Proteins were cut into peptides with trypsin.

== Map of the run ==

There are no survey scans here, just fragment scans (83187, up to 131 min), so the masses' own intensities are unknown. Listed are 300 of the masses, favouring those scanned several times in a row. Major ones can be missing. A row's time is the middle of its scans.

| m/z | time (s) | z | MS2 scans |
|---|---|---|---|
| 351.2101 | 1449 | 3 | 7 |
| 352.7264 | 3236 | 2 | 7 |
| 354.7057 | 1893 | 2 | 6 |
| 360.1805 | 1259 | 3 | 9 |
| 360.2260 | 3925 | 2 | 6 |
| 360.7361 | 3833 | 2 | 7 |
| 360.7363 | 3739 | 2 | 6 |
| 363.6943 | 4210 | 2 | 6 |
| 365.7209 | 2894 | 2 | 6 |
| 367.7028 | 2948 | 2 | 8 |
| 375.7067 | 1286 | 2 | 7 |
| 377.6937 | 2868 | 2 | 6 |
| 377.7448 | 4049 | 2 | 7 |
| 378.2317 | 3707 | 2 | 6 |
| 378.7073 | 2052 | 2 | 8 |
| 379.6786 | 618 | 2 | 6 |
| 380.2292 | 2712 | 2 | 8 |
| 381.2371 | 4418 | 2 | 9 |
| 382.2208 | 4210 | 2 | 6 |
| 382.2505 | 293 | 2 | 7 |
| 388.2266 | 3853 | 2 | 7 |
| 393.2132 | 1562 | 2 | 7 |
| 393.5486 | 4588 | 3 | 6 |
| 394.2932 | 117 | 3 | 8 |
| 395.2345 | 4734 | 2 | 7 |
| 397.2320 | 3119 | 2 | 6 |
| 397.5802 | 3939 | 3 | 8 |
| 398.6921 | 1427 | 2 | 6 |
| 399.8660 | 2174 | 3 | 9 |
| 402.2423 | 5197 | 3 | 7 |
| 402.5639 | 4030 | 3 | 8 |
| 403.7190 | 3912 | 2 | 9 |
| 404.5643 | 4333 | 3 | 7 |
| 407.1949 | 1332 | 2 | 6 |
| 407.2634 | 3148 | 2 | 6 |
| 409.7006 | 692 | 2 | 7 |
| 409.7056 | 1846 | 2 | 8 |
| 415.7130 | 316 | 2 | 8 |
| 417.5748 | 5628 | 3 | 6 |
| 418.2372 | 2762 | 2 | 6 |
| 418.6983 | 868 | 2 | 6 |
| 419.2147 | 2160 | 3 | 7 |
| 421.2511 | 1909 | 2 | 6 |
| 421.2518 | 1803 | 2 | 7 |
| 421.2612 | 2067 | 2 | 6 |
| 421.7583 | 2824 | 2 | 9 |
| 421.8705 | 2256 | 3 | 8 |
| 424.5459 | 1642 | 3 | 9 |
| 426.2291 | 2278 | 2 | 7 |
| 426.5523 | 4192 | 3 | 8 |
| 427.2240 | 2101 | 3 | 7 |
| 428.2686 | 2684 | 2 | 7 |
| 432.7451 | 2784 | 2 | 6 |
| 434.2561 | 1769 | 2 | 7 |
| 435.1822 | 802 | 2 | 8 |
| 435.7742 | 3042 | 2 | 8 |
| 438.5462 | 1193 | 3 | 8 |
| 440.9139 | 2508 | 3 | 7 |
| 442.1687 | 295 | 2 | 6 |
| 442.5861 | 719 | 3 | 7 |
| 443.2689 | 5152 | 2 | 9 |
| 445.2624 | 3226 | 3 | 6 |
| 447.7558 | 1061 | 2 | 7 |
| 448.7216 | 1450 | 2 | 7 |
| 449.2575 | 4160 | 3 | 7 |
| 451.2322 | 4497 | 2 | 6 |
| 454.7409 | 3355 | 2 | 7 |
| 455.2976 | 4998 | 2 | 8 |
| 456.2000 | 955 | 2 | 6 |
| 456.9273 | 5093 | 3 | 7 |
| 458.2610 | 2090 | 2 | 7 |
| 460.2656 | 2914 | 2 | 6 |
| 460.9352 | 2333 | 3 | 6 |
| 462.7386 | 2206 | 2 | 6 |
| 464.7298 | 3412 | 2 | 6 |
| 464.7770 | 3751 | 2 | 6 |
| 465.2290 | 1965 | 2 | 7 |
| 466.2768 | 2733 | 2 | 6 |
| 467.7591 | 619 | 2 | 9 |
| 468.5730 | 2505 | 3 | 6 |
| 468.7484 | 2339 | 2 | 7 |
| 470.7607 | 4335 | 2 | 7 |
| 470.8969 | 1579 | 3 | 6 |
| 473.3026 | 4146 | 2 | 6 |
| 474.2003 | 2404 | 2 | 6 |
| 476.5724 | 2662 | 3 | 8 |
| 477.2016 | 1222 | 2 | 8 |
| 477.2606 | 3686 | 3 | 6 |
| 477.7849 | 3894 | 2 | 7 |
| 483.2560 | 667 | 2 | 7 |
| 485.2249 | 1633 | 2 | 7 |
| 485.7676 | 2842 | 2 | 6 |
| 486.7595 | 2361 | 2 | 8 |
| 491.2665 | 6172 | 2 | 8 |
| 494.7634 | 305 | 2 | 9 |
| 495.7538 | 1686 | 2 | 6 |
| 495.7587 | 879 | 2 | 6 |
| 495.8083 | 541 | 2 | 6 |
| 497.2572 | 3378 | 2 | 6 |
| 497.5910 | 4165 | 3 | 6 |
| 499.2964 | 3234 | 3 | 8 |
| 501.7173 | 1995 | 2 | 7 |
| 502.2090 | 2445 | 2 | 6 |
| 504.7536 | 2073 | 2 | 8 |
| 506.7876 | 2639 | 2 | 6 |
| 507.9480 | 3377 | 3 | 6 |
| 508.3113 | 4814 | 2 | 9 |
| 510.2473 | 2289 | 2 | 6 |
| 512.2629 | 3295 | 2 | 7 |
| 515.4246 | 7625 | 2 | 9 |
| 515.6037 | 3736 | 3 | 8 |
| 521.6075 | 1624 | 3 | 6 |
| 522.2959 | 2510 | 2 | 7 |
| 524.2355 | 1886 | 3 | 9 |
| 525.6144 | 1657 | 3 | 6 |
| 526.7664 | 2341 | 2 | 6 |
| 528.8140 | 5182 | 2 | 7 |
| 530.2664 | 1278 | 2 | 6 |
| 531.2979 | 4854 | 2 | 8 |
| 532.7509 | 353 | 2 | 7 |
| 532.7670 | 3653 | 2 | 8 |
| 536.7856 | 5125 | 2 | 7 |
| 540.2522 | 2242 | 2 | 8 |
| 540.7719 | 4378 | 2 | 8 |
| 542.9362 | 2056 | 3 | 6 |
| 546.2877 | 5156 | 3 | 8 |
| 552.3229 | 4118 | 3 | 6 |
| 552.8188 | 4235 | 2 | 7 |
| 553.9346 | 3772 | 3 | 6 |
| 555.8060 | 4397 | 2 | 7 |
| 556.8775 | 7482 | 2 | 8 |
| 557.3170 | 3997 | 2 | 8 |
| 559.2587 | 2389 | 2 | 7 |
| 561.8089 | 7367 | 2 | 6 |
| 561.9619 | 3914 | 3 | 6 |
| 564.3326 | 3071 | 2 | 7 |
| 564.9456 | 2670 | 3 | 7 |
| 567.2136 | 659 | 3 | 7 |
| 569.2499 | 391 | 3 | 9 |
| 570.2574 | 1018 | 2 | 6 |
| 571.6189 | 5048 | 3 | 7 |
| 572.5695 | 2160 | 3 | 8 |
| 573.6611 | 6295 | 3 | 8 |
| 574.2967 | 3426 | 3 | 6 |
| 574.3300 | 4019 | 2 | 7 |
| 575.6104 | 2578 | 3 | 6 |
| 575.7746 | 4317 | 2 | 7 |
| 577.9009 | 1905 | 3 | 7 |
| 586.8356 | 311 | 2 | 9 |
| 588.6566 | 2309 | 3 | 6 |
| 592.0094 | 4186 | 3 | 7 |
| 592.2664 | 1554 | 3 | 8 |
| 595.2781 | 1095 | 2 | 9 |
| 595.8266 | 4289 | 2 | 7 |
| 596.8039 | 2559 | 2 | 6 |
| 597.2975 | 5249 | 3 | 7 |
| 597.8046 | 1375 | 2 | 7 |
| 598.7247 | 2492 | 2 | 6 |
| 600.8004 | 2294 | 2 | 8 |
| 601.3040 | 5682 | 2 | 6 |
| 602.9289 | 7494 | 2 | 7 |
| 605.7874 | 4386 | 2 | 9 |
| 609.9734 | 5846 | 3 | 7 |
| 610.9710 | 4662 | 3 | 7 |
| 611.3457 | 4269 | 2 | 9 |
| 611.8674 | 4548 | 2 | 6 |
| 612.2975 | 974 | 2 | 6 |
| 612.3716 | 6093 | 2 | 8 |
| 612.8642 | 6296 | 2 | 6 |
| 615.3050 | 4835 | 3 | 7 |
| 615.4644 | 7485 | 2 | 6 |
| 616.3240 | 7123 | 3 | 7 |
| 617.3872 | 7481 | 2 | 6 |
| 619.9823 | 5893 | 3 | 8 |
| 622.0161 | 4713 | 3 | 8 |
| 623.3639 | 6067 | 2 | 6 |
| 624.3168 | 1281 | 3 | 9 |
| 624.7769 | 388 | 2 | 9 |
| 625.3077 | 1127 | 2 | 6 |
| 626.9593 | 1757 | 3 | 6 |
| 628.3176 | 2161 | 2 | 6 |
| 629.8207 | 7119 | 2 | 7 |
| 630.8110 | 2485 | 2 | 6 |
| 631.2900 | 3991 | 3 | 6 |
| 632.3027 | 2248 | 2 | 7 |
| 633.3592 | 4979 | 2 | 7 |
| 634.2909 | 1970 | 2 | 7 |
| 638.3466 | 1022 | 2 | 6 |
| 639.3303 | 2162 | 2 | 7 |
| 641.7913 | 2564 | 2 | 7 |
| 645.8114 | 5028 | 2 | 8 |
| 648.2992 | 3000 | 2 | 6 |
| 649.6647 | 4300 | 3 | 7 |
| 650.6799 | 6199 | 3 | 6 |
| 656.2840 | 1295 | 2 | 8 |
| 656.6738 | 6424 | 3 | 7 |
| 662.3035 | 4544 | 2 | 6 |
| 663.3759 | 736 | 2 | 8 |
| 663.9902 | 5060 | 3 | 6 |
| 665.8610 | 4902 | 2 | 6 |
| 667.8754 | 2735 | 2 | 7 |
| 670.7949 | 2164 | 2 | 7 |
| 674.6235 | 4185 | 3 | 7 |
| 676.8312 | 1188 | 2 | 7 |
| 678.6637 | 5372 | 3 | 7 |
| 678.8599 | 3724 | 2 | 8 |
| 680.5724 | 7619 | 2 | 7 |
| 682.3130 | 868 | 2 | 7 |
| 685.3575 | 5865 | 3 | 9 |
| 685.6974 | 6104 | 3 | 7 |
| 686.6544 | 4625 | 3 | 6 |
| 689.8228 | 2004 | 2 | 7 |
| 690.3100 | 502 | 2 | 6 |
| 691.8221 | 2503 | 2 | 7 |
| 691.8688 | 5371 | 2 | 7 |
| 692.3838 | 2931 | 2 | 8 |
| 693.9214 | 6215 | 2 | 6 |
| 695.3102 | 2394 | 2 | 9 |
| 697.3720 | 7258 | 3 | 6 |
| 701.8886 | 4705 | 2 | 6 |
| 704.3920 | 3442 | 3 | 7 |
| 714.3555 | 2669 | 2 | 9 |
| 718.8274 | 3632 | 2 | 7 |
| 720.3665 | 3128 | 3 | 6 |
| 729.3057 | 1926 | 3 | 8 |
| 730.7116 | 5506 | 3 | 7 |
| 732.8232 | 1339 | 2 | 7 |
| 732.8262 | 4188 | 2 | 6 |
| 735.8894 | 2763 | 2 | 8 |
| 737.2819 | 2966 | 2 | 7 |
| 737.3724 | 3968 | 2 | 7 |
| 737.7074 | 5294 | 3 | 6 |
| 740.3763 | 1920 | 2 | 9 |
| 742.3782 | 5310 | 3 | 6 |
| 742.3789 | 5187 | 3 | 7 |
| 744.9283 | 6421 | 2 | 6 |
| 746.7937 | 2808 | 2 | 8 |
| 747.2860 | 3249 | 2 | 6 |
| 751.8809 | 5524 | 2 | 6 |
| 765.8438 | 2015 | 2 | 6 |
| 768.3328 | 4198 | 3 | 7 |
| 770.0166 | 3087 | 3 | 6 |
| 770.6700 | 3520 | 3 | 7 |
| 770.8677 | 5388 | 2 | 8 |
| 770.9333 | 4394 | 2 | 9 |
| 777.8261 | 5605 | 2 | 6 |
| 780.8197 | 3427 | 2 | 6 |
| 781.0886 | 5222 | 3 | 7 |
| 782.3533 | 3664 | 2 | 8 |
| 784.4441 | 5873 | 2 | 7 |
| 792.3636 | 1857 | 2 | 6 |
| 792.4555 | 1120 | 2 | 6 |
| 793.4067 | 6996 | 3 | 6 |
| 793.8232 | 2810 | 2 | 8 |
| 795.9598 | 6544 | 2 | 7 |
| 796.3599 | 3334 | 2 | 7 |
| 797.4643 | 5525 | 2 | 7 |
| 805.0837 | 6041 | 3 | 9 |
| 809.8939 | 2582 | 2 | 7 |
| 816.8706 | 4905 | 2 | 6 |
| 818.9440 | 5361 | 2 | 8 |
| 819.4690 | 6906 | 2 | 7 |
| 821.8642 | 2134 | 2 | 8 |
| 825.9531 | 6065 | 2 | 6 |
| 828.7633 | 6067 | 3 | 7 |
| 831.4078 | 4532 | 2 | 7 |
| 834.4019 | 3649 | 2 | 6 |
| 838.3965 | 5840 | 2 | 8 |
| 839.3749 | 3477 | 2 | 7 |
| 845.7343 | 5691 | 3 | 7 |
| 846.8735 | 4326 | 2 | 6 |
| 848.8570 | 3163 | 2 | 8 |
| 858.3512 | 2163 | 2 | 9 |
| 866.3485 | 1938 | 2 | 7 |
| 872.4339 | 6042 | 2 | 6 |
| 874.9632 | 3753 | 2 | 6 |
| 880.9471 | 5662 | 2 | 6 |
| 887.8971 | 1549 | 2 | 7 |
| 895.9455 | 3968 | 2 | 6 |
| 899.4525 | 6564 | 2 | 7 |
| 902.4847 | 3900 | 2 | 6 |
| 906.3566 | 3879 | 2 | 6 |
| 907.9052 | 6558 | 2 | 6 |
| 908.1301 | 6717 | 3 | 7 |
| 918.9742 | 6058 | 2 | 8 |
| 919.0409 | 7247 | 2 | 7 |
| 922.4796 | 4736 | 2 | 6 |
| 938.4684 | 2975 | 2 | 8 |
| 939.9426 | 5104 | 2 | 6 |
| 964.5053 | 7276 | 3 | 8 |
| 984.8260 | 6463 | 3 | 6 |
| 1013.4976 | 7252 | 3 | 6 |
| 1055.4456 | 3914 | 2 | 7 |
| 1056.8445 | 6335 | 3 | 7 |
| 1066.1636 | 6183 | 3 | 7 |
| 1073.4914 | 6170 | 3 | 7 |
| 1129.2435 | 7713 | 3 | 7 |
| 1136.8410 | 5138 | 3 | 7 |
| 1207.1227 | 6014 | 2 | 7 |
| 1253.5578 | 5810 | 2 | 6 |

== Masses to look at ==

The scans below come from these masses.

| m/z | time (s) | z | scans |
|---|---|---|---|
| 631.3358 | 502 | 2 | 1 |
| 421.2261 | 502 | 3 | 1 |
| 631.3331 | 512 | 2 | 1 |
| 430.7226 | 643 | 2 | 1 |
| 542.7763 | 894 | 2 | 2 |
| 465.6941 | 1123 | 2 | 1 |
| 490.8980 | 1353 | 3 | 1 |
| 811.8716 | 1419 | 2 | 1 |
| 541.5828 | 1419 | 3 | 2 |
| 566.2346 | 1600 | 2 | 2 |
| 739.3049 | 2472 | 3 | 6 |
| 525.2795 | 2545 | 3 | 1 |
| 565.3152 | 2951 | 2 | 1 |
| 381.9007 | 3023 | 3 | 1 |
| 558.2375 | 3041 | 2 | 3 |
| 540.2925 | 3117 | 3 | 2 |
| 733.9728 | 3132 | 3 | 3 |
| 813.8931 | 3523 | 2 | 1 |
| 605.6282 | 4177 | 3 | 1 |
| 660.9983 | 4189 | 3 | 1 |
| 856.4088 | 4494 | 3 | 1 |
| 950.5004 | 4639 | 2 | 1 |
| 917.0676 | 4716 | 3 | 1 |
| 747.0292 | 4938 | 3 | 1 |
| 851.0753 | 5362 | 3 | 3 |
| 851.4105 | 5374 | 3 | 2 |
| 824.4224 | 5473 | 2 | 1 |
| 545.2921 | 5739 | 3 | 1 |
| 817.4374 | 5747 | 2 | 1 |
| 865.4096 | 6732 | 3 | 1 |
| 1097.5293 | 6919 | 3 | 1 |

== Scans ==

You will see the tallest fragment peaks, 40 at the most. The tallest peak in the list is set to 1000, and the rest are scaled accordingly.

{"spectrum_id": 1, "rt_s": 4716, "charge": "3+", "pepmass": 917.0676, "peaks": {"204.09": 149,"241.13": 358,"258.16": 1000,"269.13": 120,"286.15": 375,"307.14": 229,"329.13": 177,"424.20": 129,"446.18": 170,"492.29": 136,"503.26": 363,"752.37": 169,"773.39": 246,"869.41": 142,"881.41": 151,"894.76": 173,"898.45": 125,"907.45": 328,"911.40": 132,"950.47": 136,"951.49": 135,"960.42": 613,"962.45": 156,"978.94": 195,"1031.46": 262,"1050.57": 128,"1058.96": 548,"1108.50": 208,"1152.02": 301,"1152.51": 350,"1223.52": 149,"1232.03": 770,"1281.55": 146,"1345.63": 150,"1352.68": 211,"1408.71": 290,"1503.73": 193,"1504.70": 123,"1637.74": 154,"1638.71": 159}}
Ion assignments:
307.14  y2
503.26  y4
960.42  y8
1031.46  y9
1345.63  y12
1637.74  y14
978.94  y17++
1058.96  y18++
1108.50  y19++
1152.02  y20++
1232.03  y21++
1281.55  y22++
286.15  b2
446.18  b3
1223.52  y21-NH3++
258.16  a2
329.13  int(AC(cam)P)
Sequence: WVC(cam)SVC(cam)GYVYEGEKAPEAC(cam)PVC(cam)K selected as M+1, 99%

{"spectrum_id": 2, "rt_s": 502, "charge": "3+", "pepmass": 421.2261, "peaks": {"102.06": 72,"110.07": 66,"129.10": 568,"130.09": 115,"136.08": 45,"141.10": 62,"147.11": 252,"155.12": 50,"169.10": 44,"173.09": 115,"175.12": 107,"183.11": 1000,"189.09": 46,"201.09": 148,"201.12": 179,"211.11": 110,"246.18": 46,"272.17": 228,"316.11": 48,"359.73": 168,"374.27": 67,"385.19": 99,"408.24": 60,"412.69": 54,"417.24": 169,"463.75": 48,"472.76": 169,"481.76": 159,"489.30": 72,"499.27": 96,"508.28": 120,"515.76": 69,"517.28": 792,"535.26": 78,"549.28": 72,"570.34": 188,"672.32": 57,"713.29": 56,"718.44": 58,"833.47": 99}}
Ion assignments:
147.11  y1
246.18  y2
374.27  y3
489.30  y4
718.44  y6
359.73  y6++
833.47  y7
417.24  y7++
481.76  y8++
517.28  y9++
129.10  y1-H2O
130.09  y1-NH3
408.24  y7-H2O++
472.76  y8-H2O++
508.28  y9-H2O++
211.11  b2-H2O
549.28  b10-H2O++
102.06  a1
201.12  a2
173.09  int(AE-CO)
201.09  int(AE)
316.11  int(AED)
Sequence: EVAEDTKDKVK, 99%

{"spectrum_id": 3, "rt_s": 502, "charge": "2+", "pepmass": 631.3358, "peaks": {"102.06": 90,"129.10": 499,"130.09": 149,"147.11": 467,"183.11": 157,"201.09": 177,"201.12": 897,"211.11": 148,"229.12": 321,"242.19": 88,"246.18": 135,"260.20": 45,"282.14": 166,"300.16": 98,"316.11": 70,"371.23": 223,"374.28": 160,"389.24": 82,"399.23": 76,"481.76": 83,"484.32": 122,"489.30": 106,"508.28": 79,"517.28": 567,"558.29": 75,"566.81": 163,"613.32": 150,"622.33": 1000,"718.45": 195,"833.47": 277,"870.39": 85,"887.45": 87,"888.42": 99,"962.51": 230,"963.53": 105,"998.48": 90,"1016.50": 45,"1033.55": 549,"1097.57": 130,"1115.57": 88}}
Same neutral mass as scan 2, at another charge and at about the same time. The peaks in common include that scan's y1, y2, y3, y4, y6, y7, y8++ and y9++.
Ion assignments:
147.11  y1
246.18  y2
374.28  y3
489.30  y4
718.45  y6
833.47  y7
962.51  y8
481.76  y8++
1033.55  y9
517.28  y9++
566.81  y10++
229.12  b2
300.16  b3
1016.50  b9
1115.57  b10
558.29  b10++
129.10  y1-H2O
130.09  y1-NH3
508.28  y9-H2O++
211.11  b2-H2O
282.14  b3-H2O
870.39  b8-H2O
998.48  b9-H2O
1097.57  b10-H2O
102.06  a1
201.12  a2
622.33  precursor-H2O++
316.11  int(AED)
Sequence: EVAEDTKDKVK, 99%

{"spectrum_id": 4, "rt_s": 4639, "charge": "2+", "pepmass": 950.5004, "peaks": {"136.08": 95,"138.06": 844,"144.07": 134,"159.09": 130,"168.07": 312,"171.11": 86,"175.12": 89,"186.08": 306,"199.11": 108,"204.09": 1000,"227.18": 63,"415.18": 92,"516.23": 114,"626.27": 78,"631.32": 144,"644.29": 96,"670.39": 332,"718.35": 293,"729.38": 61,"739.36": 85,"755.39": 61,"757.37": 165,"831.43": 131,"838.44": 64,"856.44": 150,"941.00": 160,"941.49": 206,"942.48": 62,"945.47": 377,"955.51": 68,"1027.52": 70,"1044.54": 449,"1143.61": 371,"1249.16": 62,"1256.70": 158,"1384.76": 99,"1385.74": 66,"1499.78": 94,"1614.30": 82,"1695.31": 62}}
Ion assignments:
631.32  y6
718.35  y7
831.43  y8
945.47  y9
1044.54  y10
1143.61  y11
1256.70  y12
1384.76  y13
1499.78  y14
199.11  b2
516.23  b5
644.29  b6
757.37  b7
856.44  b8
955.51  b9
1027.52  y10-NH3
626.27  b6-H2O
739.36  b7-H2O
838.44  b8-H2O
171.11  a2
729.38  a7
941.49  precursor-H2O++
415.18  int(PTTD)
Sequence: TPTTDQLVVNLSGGNQQK, 90%

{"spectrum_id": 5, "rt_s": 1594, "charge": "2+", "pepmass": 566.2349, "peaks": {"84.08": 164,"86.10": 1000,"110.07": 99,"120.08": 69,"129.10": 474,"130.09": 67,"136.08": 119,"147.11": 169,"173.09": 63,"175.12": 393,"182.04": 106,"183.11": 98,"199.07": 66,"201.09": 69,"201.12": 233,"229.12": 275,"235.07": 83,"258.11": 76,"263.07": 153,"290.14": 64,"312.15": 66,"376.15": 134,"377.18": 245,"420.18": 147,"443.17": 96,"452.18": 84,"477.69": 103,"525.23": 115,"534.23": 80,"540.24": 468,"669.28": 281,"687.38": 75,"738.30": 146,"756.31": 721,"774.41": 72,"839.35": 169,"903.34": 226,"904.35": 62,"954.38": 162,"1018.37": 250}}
Ion assignments:
175.12  y1
290.14  y2
377.18  y3
540.24  y4
669.28  y5
756.31  y6
452.18  y7++
1018.37  y8
229.12  b2
376.15  b3
738.30  y6-H2O
839.35  y7-CH4SO
420.18  y7-CH4SO++
443.17  y7-H2O++
954.38  y8-CH4SO
312.15  b3-CH4SO
201.12  a2
534.23  precursor-CH4SO++
235.07  int(M(ox)S)
263.07  int(DM(ox))
86.10  immonium L/I
136.08  immonium Y
Sequence: LDM(ox)SEYSDR, 99%

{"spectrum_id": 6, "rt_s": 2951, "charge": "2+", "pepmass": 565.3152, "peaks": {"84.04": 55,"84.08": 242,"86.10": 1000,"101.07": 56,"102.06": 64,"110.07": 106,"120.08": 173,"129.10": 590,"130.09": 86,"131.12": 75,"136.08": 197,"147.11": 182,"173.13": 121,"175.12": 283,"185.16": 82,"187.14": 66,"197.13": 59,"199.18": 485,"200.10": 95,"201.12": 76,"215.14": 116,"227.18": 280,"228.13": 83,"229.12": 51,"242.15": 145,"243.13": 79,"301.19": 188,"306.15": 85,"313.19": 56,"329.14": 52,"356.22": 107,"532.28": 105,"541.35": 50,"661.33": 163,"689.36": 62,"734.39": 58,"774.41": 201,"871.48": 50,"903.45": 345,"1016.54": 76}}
Ion assignments:
175.12  y1
532.28  y4
661.33  y5
774.41  y6
903.45  y7
1016.54  y8
227.18  b2
356.22  b3
199.18  a2
215.14  int(LE-CO)
243.13  int(LE)
84.04  immonium E-H2O
86.10  immonium L/I
101.07  immonium Q
102.06  immonium E
Sequence: ILEIEQQTR, 99%

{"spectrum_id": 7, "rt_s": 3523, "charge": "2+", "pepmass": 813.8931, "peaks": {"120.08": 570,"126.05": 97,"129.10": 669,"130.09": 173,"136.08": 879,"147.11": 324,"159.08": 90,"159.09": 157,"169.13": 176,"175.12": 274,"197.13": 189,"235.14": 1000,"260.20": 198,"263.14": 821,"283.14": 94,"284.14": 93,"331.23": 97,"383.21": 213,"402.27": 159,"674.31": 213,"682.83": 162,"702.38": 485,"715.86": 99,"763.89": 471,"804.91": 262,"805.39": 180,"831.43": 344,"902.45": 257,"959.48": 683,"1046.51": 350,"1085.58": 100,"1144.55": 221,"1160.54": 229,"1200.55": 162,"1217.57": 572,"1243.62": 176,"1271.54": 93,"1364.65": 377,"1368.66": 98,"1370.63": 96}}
Ion assignments:
147.11  y1
260.20  y2
331.23  y3
402.27  y4
702.38  y7
831.43  y8
902.45  y9
959.48  y10
1046.51  y11
1160.54  y12
1217.57  y13
1364.65  y14
682.83  y14++
263.14  b2
129.10  y1-H2O
130.09  y1-NH3
1200.55  y13-NH3
674.31  y14-NH3++
235.14  a2
120.08  immonium F
136.08  immonium Y
Sequence: VYFGNSGAEGNEAALK, 99%

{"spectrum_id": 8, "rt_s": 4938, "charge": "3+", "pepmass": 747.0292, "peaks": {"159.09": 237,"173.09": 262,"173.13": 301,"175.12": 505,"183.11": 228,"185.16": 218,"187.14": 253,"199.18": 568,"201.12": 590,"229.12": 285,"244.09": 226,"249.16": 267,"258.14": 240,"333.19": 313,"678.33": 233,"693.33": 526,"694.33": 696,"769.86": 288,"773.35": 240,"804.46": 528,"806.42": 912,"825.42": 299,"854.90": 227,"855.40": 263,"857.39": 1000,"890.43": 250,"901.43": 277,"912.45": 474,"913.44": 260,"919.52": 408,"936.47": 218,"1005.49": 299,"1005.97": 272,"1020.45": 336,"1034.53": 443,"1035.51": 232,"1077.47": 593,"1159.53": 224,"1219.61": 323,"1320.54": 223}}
Ion assignments:
175.12  y1
694.33  y5
857.39  y6
1020.45  y7
1077.47  y8
1320.54  y10
855.40  y13++
693.33  b5
806.42  b6
919.52  b7
1034.53  b8
1219.61  b10
201.12  int(ID-CO)
229.12  int(ID)
244.09  int(DQ)
Sequence: FRPEYIIDQGYYNNQYR, 90%

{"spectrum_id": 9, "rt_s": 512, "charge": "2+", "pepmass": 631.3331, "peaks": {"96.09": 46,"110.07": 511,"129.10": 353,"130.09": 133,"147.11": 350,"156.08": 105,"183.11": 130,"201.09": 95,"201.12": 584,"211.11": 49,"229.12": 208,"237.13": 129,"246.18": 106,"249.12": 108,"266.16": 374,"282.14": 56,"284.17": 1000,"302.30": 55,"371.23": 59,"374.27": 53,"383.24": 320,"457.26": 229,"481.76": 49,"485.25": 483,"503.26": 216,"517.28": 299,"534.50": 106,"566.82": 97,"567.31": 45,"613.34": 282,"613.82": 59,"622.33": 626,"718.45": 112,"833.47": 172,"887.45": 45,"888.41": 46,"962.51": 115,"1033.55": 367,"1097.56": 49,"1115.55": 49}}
Same neutral mass as scan 2, at another charge and at about the same time. The peaks in common include that scan's y1, y2, y3, y6, y7, y8++ and y9++.
Ion assignments:
147.11  y1
246.18  y2
374.27  y3
718.45  y6
833.47  y7
962.51  y8
481.76  y8++
1033.55  y9
517.28  y9++
566.82  y10++
229.12  b2
1115.55  b10
129.10  y1-H2O
130.09  y1-NH3
211.11  b2-H2O
282.14  b3-H2O
1097.56  b10-H2O
201.12  a2
622.33  precursor-H2O++
201.09  int(AE)
Sequence: EVAEDTKDKVK, 99%

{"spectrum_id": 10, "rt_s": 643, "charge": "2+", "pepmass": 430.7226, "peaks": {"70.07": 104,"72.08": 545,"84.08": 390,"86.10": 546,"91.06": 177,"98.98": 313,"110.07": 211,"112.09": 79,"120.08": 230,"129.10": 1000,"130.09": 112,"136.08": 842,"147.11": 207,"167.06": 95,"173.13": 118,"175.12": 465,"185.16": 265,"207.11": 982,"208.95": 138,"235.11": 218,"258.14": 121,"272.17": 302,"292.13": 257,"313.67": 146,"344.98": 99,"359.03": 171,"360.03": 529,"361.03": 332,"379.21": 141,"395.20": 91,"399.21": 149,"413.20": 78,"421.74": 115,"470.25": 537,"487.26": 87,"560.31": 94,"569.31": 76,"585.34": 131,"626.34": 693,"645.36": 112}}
Ion assignments:
175.12  y1
399.21  y3
470.25  y4
569.31  y5
626.34  y6
313.67  y6++
395.20  y7++
235.11  b2
292.13  b3
207.11  a2
258.14  int(VAS)
72.08  immonium V
110.07  immonium H
112.09  immonium R-NH3
136.08  immonium Y
Sequence: AYGVASHR, 99%

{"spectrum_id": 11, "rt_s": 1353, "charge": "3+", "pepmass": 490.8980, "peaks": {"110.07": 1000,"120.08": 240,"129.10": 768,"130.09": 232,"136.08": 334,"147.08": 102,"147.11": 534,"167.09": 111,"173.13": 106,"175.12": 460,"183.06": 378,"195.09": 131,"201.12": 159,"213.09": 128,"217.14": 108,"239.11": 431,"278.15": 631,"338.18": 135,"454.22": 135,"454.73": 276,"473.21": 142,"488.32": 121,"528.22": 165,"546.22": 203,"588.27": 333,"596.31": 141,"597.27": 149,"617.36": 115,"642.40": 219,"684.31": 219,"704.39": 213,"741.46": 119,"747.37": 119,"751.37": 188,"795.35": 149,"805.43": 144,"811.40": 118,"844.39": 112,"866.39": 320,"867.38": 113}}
Ion assignments:
147.11  y1
278.15  y2
684.31  y6
239.11  b2
546.22  b5
844.39  b8
597.27  b11++
129.10  y1-H2O
130.09  y1-NH3
473.21  y4-NH3
795.35  y7-NH3
454.22  y8-H2O++
528.22  b5-H2O
588.27  b11-H2O++
167.09  int(GH-CO)
195.09  int(GH)
213.09  int(PD)
110.07  immonium H
136.08  immonium Y
Sequence: HTGSYLQGHPDMK, 99%

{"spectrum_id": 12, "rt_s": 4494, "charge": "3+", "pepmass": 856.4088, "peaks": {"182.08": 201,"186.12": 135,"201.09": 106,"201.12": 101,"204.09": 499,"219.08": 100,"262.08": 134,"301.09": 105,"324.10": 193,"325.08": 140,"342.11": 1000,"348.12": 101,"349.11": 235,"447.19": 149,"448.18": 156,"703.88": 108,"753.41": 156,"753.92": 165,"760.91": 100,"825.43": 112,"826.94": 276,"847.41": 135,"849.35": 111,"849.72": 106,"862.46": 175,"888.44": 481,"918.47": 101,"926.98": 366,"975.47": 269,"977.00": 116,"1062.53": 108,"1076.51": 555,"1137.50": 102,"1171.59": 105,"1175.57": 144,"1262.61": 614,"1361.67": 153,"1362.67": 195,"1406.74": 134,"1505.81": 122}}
Ion assignments: no assignments
Sequence: unidentified

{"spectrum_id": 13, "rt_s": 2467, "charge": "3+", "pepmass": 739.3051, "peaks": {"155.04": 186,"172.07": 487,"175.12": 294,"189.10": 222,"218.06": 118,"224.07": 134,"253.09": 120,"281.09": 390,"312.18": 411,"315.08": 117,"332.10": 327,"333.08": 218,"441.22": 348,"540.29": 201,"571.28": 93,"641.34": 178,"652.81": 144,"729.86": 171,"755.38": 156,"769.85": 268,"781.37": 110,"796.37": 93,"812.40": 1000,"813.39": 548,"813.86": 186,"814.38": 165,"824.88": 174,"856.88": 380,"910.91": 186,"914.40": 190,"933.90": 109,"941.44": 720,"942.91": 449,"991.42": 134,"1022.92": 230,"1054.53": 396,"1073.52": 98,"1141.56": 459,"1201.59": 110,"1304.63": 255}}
Ion assignments:
175.12  y1
312.18  y2
441.22  y3
540.29  y4
641.34  y5
755.38  y6
812.40  y7
941.44  y8
1054.53  y9
1141.56  y10
571.28  y10++
1304.63  y11
652.81  y11++
769.85  y13++
856.88  y15++
914.40  y16++
942.91  y17++
1022.92  y18++
172.07  b2
332.10  b3
824.88  y15-CH4SO++
910.91  y17-CH4SO++
933.90  y17-H2O++
155.04  b2-NH3
315.08  b3-NH3
218.06  int(C(cam)G)
333.08  int(C(cam)GD)
Sequence: GNC(cam)GDSSSM(ox)YSLEGNTVEHR, 99%

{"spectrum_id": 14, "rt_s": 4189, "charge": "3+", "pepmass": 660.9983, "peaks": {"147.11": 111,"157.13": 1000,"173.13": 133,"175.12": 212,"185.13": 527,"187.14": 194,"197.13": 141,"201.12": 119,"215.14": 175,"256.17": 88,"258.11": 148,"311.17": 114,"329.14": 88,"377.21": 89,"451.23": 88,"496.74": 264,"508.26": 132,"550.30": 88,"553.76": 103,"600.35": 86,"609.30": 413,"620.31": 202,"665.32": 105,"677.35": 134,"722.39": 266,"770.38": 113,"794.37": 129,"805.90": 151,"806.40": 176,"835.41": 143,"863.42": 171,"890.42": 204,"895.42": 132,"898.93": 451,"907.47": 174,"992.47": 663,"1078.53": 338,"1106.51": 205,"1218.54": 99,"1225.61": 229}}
Ion assignments:
175.12  y1
377.21  y3
508.26  y4
609.30  y5
722.39  y6
907.47  y8
1078.53  y10
1225.61  y11
677.35  y12++
770.38  y14++
805.90  y15++
863.42  y16++
898.93  y17++
185.13  b2
256.17  b3
895.42  b18-NH3++
157.13  a2
187.14  int(IT-CO)
197.13  int(IT-H2O)
215.14  int(IT)
258.11  int(ADA)
329.14  int(ADAA)
806.40  y15++ 13C
Sequence: AIADAADKFGNGQITMTTR, 99%

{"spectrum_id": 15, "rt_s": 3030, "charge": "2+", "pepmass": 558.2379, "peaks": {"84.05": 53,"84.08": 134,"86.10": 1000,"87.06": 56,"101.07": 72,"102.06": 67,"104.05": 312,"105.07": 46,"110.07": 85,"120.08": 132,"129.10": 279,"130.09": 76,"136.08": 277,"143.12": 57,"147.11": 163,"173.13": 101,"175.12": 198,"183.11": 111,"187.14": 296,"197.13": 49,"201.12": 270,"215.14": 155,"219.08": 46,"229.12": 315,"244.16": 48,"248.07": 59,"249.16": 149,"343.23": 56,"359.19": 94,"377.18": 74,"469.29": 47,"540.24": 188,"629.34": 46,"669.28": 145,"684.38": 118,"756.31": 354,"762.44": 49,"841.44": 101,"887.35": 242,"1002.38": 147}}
Compared with scan 5, this peptide measures about 15.99 Da lighter. The peaks in common include scan 5's b2, y1, y3, y4, y5 and y6. Shifted by that mass: that scan's y8 to 1002.38.
Ion assignments:
175.12  y1
377.18  y3
540.24  y4
669.28  y5
756.31  y6
887.35  y7
1002.38  y8
229.12  b2
201.12  a2
219.08  int(MS)
84.05  immonium E-H2O
86.10  immonium L/I
102.06  immonium E
104.05  immonium M
136.08  immonium Y
Sequence: LDMSEYSDR, 99%

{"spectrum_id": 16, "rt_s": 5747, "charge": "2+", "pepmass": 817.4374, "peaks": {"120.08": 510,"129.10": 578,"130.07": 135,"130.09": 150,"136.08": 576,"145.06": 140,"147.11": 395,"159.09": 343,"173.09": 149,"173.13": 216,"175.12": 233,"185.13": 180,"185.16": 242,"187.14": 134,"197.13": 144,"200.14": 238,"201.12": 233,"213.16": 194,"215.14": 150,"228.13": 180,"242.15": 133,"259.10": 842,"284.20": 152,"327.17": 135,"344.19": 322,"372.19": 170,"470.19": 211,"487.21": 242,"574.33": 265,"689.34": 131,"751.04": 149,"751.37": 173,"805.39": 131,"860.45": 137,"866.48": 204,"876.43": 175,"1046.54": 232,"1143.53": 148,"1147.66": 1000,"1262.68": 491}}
Ion assignments:
147.11  y1
866.48  y7
1147.66  y10
574.33  y10++
1262.68  y11
145.06  b2
259.10  b3
372.19  b4
487.21  b5
129.10  y1-H2O
130.09  y1-NH3
470.19  b5-NH3
344.19  a4
185.13  int(AI)
200.14  int(AK)
228.13  int(NI)
689.34  int(PAIMEF)
120.08  immonium F
Sequence: SGNIDPAIMEFIAKK, 90%

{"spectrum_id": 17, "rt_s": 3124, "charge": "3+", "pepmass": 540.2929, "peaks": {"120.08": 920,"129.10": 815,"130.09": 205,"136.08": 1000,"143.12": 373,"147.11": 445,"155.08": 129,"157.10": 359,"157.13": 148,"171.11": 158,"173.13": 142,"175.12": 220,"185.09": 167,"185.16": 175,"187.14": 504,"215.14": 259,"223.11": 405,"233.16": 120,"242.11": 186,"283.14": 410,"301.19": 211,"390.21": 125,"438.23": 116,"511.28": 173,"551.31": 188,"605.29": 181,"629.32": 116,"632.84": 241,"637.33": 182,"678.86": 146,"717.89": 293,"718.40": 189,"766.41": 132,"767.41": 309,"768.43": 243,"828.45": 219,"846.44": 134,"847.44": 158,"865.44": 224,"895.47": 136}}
Ion assignments:
147.11  y1
768.43  y7
551.31  y10++
632.84  y11++
717.89  y13++
766.41  y14++
511.28  y14+++
185.09  b2
242.11  b3
129.10  y1-H2O
130.09  y1-NH3
157.10  a2
136.08  immonium Y
Sequence: SPGIYYGIAHDKLGK, 99%

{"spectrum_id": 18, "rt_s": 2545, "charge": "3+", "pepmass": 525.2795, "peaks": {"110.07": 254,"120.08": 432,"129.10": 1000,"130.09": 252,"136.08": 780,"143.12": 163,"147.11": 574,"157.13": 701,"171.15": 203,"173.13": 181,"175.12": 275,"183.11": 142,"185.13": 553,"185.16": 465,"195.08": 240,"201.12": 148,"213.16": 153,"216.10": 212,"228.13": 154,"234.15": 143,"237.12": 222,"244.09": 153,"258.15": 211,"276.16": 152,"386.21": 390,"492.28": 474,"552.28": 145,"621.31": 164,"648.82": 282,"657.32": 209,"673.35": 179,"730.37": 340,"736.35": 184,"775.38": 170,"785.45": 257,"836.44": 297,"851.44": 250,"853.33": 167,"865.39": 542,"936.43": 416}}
Ion assignments:
147.11  y1
234.15  y2
775.38  y7
552.28  y10++
673.35  y12++
730.37  y13++
228.13  b2
129.10  y1-H2O
130.09  y1-NH3
Sequence: INELAEKEDSPLSK selected as M+1, 90%

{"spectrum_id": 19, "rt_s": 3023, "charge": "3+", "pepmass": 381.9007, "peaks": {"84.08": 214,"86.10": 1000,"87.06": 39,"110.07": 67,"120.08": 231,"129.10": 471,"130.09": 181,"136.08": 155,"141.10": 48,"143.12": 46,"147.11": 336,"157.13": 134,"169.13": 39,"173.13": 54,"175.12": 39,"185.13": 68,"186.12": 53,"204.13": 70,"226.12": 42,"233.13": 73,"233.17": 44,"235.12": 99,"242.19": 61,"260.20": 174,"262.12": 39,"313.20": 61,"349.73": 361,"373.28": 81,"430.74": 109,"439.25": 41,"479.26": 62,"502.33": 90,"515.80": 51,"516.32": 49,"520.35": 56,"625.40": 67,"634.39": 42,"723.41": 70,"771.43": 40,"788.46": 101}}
Ion assignments:
147.11  y1
260.20  y2
373.28  y3
520.35  y4
634.39  y5
788.46  y7
515.80  y9++
242.19  b2
129.10  y1-H2O
130.09  y1-NH3
771.43  y7-NH3
262.12  int(NF)
84.08  immonium K-NH3
86.10  immonium L/I
87.06  immonium N
120.08  immonium F
Sequence: IKNPGNFIIK, 99%

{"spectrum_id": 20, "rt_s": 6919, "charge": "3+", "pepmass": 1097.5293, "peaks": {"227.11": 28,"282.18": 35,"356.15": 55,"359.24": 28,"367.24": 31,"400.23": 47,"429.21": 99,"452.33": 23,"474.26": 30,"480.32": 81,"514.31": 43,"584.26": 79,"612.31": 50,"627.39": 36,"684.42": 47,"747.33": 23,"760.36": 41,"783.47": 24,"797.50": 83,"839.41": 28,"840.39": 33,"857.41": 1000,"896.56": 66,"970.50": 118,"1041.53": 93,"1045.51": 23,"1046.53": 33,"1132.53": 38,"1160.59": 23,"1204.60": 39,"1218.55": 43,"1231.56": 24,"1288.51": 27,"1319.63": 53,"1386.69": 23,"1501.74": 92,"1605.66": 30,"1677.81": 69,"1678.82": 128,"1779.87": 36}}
Ion assignments:
400.23  y3
612.31  y5
1132.53  y9
839.41  y14++
Sequence: ALEDPAGPWGDKIMELM(ox)DAVDEYIPDPQR selected as M+3, 30%; else ALEDPAGPWGDKIM(ox)ELMDAVDEYIPDPQR selected as M+3, 15%; else none of these, 55%
Too few site-determining ions to place the modification firmly.

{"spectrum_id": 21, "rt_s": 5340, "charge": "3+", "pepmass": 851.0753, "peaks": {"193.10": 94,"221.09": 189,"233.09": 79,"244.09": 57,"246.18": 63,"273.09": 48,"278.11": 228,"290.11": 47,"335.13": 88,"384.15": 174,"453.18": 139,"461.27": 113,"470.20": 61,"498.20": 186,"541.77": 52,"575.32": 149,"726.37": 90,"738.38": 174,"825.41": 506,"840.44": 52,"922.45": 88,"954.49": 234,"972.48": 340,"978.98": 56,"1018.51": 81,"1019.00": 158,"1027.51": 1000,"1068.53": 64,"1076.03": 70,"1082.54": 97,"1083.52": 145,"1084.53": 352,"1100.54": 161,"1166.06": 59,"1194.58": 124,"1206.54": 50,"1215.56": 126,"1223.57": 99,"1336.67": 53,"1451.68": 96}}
Ion assignments:
1100.54  y9
1019.00  y17++
1194.58  y20++
1223.57  b10
1451.68  b12
726.37  y6-H2O
541.77  y9-H2O++
738.38  b6-H2O
1206.54  b10-NH3
Sequence: YYTSKINSHEDLENLTTYGFR, 60%; else none of these, 40%

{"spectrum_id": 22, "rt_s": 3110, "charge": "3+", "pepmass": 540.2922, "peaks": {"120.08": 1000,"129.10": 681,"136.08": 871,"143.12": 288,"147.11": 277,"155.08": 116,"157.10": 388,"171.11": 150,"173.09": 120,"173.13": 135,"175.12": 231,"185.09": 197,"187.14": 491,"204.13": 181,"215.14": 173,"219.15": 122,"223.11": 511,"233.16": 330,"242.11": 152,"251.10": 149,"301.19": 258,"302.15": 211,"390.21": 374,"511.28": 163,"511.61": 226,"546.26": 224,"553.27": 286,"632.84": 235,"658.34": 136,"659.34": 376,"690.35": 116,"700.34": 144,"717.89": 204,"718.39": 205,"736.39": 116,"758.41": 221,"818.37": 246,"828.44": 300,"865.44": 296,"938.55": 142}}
Same precursor as scan 17 and at about the same time. Shared peaks include that scan's b2, b3, y1, y11++, y13++ and y14+++.
Ion assignments:
147.11  y1
204.13  y2
632.84  y11++
717.89  y13++
511.28  y14+++
185.09  b2
242.11  b3
129.10  y1-H2O
157.10  a2
136.08  immonium Y
511.61  y14+++ 13C
718.39  y13++ 13C
Sequence: SPGIYYGIAHDKLGK, 90%

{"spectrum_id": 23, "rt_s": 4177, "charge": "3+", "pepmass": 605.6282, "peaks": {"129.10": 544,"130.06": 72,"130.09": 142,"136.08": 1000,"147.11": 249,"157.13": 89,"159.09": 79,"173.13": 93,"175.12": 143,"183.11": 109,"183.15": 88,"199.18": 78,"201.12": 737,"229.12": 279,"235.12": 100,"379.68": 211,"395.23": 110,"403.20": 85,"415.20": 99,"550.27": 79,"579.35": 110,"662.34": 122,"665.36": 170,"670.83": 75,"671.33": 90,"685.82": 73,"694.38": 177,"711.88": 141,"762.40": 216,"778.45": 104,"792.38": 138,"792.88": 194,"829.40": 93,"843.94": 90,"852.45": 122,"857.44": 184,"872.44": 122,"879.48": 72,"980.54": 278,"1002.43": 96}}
Ion assignments: no assignments
Sequence: no confident match

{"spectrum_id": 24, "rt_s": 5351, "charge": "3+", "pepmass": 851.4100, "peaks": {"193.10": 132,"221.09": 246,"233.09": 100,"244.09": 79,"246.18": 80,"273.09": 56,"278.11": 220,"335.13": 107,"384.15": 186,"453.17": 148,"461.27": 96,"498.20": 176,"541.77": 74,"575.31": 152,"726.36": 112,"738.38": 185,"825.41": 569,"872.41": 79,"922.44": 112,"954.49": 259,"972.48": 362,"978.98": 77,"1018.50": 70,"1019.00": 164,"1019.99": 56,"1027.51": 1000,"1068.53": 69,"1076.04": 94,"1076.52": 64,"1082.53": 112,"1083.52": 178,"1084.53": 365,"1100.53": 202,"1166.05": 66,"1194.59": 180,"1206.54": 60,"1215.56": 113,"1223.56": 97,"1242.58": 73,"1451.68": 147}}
Ion assignments:
1100.53  y9
1019.00  y17++
1223.56  b10
1451.68  b12
1082.53  y9-H2O
541.77  y9-H2O++
738.38  b6-H2O
1076.52  b9-H2O
1206.54  b10-NH3
Sequence: YYTSKINSHEDLENLTTYGFR selected as M+1, 60%; else none of these, 40%

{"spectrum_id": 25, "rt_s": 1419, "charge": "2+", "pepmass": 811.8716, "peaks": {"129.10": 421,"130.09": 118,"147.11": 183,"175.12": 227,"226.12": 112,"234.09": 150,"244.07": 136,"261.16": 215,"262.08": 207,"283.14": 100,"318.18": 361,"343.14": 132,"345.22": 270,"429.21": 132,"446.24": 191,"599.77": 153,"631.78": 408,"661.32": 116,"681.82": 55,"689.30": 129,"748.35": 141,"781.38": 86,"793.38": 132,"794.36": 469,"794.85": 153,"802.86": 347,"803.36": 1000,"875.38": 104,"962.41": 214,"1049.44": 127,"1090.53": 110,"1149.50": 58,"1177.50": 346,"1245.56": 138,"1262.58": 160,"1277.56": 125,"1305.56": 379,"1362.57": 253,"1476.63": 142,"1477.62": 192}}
Ion assignments:
147.11  y1
261.16  y2
318.18  y3
446.24  y4
661.32  y6
748.35  y7
1090.53  y9
1262.58  y11
262.08  b2
689.30  b6
875.38  b7
962.41  b8
1049.44  b9
1177.50  b10
1305.56  b11
1362.57  b12
1476.63  b13
129.10  y1-H2O
130.09  y1-NH3
429.21  y4-NH3
1245.56  y11-NH3
244.07  b2-H2O
343.14  b3-H2O
234.09  a2
1149.50  a10
1277.56  a11
802.86  precursor-H2O++
803.36  precursor-NH3++
1477.62  b13 13C
Sequence: C(cam)TVGDRWSSQQGNK, 99%

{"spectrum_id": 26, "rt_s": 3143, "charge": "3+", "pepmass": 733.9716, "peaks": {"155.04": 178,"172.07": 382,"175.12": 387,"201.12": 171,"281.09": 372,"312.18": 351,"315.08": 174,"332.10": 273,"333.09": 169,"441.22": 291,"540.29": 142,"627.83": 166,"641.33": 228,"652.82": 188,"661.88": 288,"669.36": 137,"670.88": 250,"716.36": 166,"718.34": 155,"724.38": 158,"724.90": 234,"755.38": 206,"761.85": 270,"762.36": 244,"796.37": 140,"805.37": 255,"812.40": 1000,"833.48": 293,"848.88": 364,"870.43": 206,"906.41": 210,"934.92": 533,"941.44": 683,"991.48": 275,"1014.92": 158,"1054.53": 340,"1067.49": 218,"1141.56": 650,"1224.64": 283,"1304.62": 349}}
Relative to scan 13, this peptide measures about 16.00 Da lighter. Shared peaks include scan 13's y5, y6, y7, y8, y9, y10, y11 and y11++. Shifted by that mass, divided by the ion's charge: scan 13's y13++ to 761.85, y15++ to 848.88, y18++ to 1014.92.
Ion assignments:
175.12  y1
312.18  y2
441.22  y3
540.29  y4
641.33  y5
755.38  y6
812.40  y7
941.44  y8
1054.53  y9
1141.56  y10
1304.62  y11
652.82  y11++
718.34  y12++
761.85  y13++
805.37  y14++
848.88  y15++
1014.92  y18++
172.07  b2
332.10  b3
155.04  b2-NH3
315.08  b3-NH3
201.12  int(SL)
333.09  int(C(cam)GD)
Sequence: GNC(cam)GDSSSMYSLEGNTVEHR, 99%

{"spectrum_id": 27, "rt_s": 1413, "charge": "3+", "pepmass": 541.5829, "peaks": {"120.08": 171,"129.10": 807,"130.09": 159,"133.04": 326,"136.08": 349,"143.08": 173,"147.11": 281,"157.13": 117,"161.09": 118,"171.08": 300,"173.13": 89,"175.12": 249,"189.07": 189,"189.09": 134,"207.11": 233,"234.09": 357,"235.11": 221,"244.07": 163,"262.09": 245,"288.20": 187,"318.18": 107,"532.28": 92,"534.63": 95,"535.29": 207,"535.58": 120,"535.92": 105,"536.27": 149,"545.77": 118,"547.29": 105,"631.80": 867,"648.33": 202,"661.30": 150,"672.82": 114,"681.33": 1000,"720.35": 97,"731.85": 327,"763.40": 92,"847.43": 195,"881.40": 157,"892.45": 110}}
The same neutral mass as scan 25, in a different charge state and at about the same time. Recurring here: scan 25's b2, y1 and y3.
Ion assignments:
147.11  y1
318.18  y3
545.77  y9++
631.80  y11++
681.33  y12++
731.85  y13++
262.09  b2
129.10  y1-H2O
130.09  y1-NH3
672.82  y12-NH3++
244.07  b2-H2O
133.04  a1
234.09  a2
535.58  precursor-H2O+++
Sequence: C(cam)TVGDRWSSQQGNK, 90%

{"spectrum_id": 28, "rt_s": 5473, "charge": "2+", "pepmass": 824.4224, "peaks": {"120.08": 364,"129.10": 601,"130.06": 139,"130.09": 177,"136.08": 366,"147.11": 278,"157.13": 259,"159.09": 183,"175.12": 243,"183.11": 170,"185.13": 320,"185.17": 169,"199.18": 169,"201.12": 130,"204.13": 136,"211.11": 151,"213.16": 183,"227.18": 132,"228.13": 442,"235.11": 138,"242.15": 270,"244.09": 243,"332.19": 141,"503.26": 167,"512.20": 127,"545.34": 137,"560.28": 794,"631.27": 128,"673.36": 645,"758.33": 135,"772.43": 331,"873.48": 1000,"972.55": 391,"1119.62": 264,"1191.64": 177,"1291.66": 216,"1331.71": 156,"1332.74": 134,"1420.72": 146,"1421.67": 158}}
Ion assignments:
147.11  y1
204.13  y2
332.19  y4
503.26  y6
560.28  y7
673.36  y8
772.43  y9
873.48  y10
972.55  y11
1119.62  y12
1291.66  y14
1420.72  y15
228.13  b2
129.10  y1-H2O
130.09  y1-NH3
211.11  b2-NH3
512.20  b5-NH3
758.33  b7-NH3
183.11  int(VT-H2O)
185.17  int(VI-CO)
201.12  int(VT)
213.16  int(VI)
244.09  int(NE)
120.08  immonium F
Sequence: LNEGDFVTVIGGNGAGK, 99%

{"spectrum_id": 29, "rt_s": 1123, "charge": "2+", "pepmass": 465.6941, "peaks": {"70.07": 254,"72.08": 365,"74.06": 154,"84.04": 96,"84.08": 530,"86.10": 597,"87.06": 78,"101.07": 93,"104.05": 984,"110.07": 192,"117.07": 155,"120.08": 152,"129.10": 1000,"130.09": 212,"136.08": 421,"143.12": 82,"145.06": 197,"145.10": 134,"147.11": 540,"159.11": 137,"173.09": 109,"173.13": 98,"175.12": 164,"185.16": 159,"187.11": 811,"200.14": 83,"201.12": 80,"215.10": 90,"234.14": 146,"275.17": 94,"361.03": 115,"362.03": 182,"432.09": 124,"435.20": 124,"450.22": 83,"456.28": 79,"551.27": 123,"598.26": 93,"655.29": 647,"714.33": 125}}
Ion assignments:
147.11  y1
275.17  y3
435.20  y4
598.26  y5
655.29  y6
145.06  b2
129.10  y1-H2O
130.09  y1-NH3
200.14  y2-H2O
201.12  y2-NH3
117.07  a2
84.08  immonium K-NH3
104.05  immonium M
136.08  immonium Y
Sequence: SGMGYC(cam)GAK, 99%

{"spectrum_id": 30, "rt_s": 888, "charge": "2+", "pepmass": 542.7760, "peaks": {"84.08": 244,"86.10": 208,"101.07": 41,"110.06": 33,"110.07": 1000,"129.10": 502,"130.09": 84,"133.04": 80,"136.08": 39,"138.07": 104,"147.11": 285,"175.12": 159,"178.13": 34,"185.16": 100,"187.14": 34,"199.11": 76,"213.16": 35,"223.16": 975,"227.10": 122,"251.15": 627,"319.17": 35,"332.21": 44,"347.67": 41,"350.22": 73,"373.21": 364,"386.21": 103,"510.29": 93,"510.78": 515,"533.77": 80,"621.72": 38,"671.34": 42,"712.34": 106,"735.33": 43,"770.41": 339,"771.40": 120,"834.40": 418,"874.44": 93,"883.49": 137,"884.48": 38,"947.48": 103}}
Ion assignments:
147.11  y1
373.21  y3
735.33  y6
834.40  y7
947.48  y8
251.15  b2
350.22  b3
712.34  b6
129.10  y1-H2O
130.09  y1-NH3
671.34  y6-CH4SO
770.41  y7-CH4SO
883.49  y8-CH4SO
332.21  b3-H2O
347.67  b6-H2O++
874.44  b8-CH4SO
223.16  a2
510.78  precursor-CH4SO++
533.77  precursor-H2O++
185.16  int(IV-CO)
199.11  int(PE-CO)
213.16  int(IV)
227.10  int(PE)
84.08  immonium K-NH3
86.10  immonium L/I
110.07  immonium H
Sequence: HIVNTM(ox)PEK, 99%

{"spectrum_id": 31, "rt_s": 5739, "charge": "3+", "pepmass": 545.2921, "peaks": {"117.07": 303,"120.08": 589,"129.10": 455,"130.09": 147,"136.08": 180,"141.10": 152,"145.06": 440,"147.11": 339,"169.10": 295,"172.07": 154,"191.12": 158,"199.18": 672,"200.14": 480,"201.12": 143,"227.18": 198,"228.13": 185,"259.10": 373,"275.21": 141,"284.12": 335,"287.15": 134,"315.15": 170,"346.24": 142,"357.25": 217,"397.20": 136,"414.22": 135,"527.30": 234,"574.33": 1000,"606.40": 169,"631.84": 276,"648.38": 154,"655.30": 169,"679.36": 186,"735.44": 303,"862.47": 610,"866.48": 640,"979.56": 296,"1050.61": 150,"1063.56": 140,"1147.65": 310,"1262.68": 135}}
The same neutral mass as scan 16, at another charge and at about the same time. Shared peaks include that scan's b2, b3, y1, y7, y10, y10++ and y11.
Ion assignments:
147.11  y1
275.21  y2
346.24  y3
735.44  y6
866.48  y7
979.56  y8
1050.61  y9
1147.65  y10
574.33  y10++
1262.68  y11
631.84  y11++
145.06  b2
259.10  b3
655.30  b7
129.10  y1-H2O
130.09  y1-NH3
117.07  a2
141.10  int(PA-CO)
169.10  int(PA)
172.07  int(GN)
200.14  int(AK)
228.13  int(NI)
284.12  int(DPA)
120.08  immonium F
Sequence: SGNIDPAIMEFIAKK, 99%

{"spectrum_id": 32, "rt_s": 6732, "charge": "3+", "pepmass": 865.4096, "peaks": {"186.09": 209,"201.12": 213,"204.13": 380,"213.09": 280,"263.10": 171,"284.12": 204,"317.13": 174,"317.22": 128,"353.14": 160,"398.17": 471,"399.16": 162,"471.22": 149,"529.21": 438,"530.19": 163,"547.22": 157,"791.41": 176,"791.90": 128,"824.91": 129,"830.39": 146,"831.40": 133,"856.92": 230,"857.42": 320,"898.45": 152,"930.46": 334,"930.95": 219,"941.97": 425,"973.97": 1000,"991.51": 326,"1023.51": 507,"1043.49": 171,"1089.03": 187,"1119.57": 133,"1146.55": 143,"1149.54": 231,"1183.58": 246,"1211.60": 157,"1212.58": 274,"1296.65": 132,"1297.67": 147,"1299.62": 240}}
Ion assignments:
204.13  y2
317.22  y3
1183.58  y10
1296.65  y11
791.41  y14++
856.92  y15++
930.46  y16++
973.97  y17++
1023.51  y18++
1089.03  y19++
547.22  b5
941.97  y17-CH4SO++
991.51  y18-CH4SO++
213.09  b2-H2O
284.12  b3-H2O
398.17  b4-H2O
529.21  b5-H2O
530.19  b5-NH3
186.09  int(AN)
317.13  int(ANM)
857.42  y15++ 13C
Sequence: ETANMVSFMADVIGIRDDM(ox)YIGK selected as M+2, 90%

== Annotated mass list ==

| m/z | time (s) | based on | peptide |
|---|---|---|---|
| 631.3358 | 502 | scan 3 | EVAEDTKDKVK |
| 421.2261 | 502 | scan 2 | EVAEDTKDKVK |
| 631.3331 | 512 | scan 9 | EVAEDTKDKVK |
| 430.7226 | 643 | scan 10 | AYGVASHR |
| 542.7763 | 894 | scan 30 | HIVNTM(ox)PEK |
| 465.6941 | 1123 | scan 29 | SGMGYC(cam)GAK |
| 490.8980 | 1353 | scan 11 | HTGSYLQGHPDMK |
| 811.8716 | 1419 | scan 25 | C(cam)TVGDRWSSQQGNK |
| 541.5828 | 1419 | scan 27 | C(cam)TVGDRWSSQQGNK |
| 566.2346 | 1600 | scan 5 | LDM(ox)SEYSDR |
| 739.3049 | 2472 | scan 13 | GNC(cam)GDSSSM(ox)YSLEGNTVEHR |
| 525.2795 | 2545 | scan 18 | INELAEKEDSPLSK selected as M+1 |
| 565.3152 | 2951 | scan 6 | ILEIEQQTR |
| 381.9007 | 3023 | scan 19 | IKNPGNFIIK |
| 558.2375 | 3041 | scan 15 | LDMSEYSDR |
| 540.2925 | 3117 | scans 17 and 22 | SPGIYYGIAHDKLGK |
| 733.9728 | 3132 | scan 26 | GNC(cam)GDSSSMYSLEGNTVEHR |
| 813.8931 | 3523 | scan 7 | VYFGNSGAEGNEAALK |
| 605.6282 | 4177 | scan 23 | unknown |
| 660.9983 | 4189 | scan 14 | AIADAADKFGNGQITMTTR |
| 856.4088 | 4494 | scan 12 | unknown |
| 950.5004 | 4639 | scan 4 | TPTTDQLVVNLSGGNQQK |
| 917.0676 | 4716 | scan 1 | WVC(cam)SVC(cam)GYVYEGEKAPEAC(cam)PVC(cam)K selected as M+1 |
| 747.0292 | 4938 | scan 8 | FRPEYIIDQGYYNNQYR |
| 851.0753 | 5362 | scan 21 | YYTSKINSHEDLENLTTYGFR (uncertain) |
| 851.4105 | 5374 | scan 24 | YYTSKINSHEDLENLTTYGFR selected as M+1 (uncertain) |
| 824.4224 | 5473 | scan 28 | LNEGDFVTVIGGNGAGK |
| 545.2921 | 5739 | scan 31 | SGNIDPAIMEFIAKK |
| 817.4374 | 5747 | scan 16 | SGNIDPAIMEFIAKK |
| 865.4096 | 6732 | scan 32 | ETANMVSFMADVIGIRDDM(ox)YIGK selected as M+2 |
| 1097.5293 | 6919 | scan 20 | ALEDPAGPWGDKIMELM(ox)DAVDEYIPDPQR selected as M+3 (only a guess) |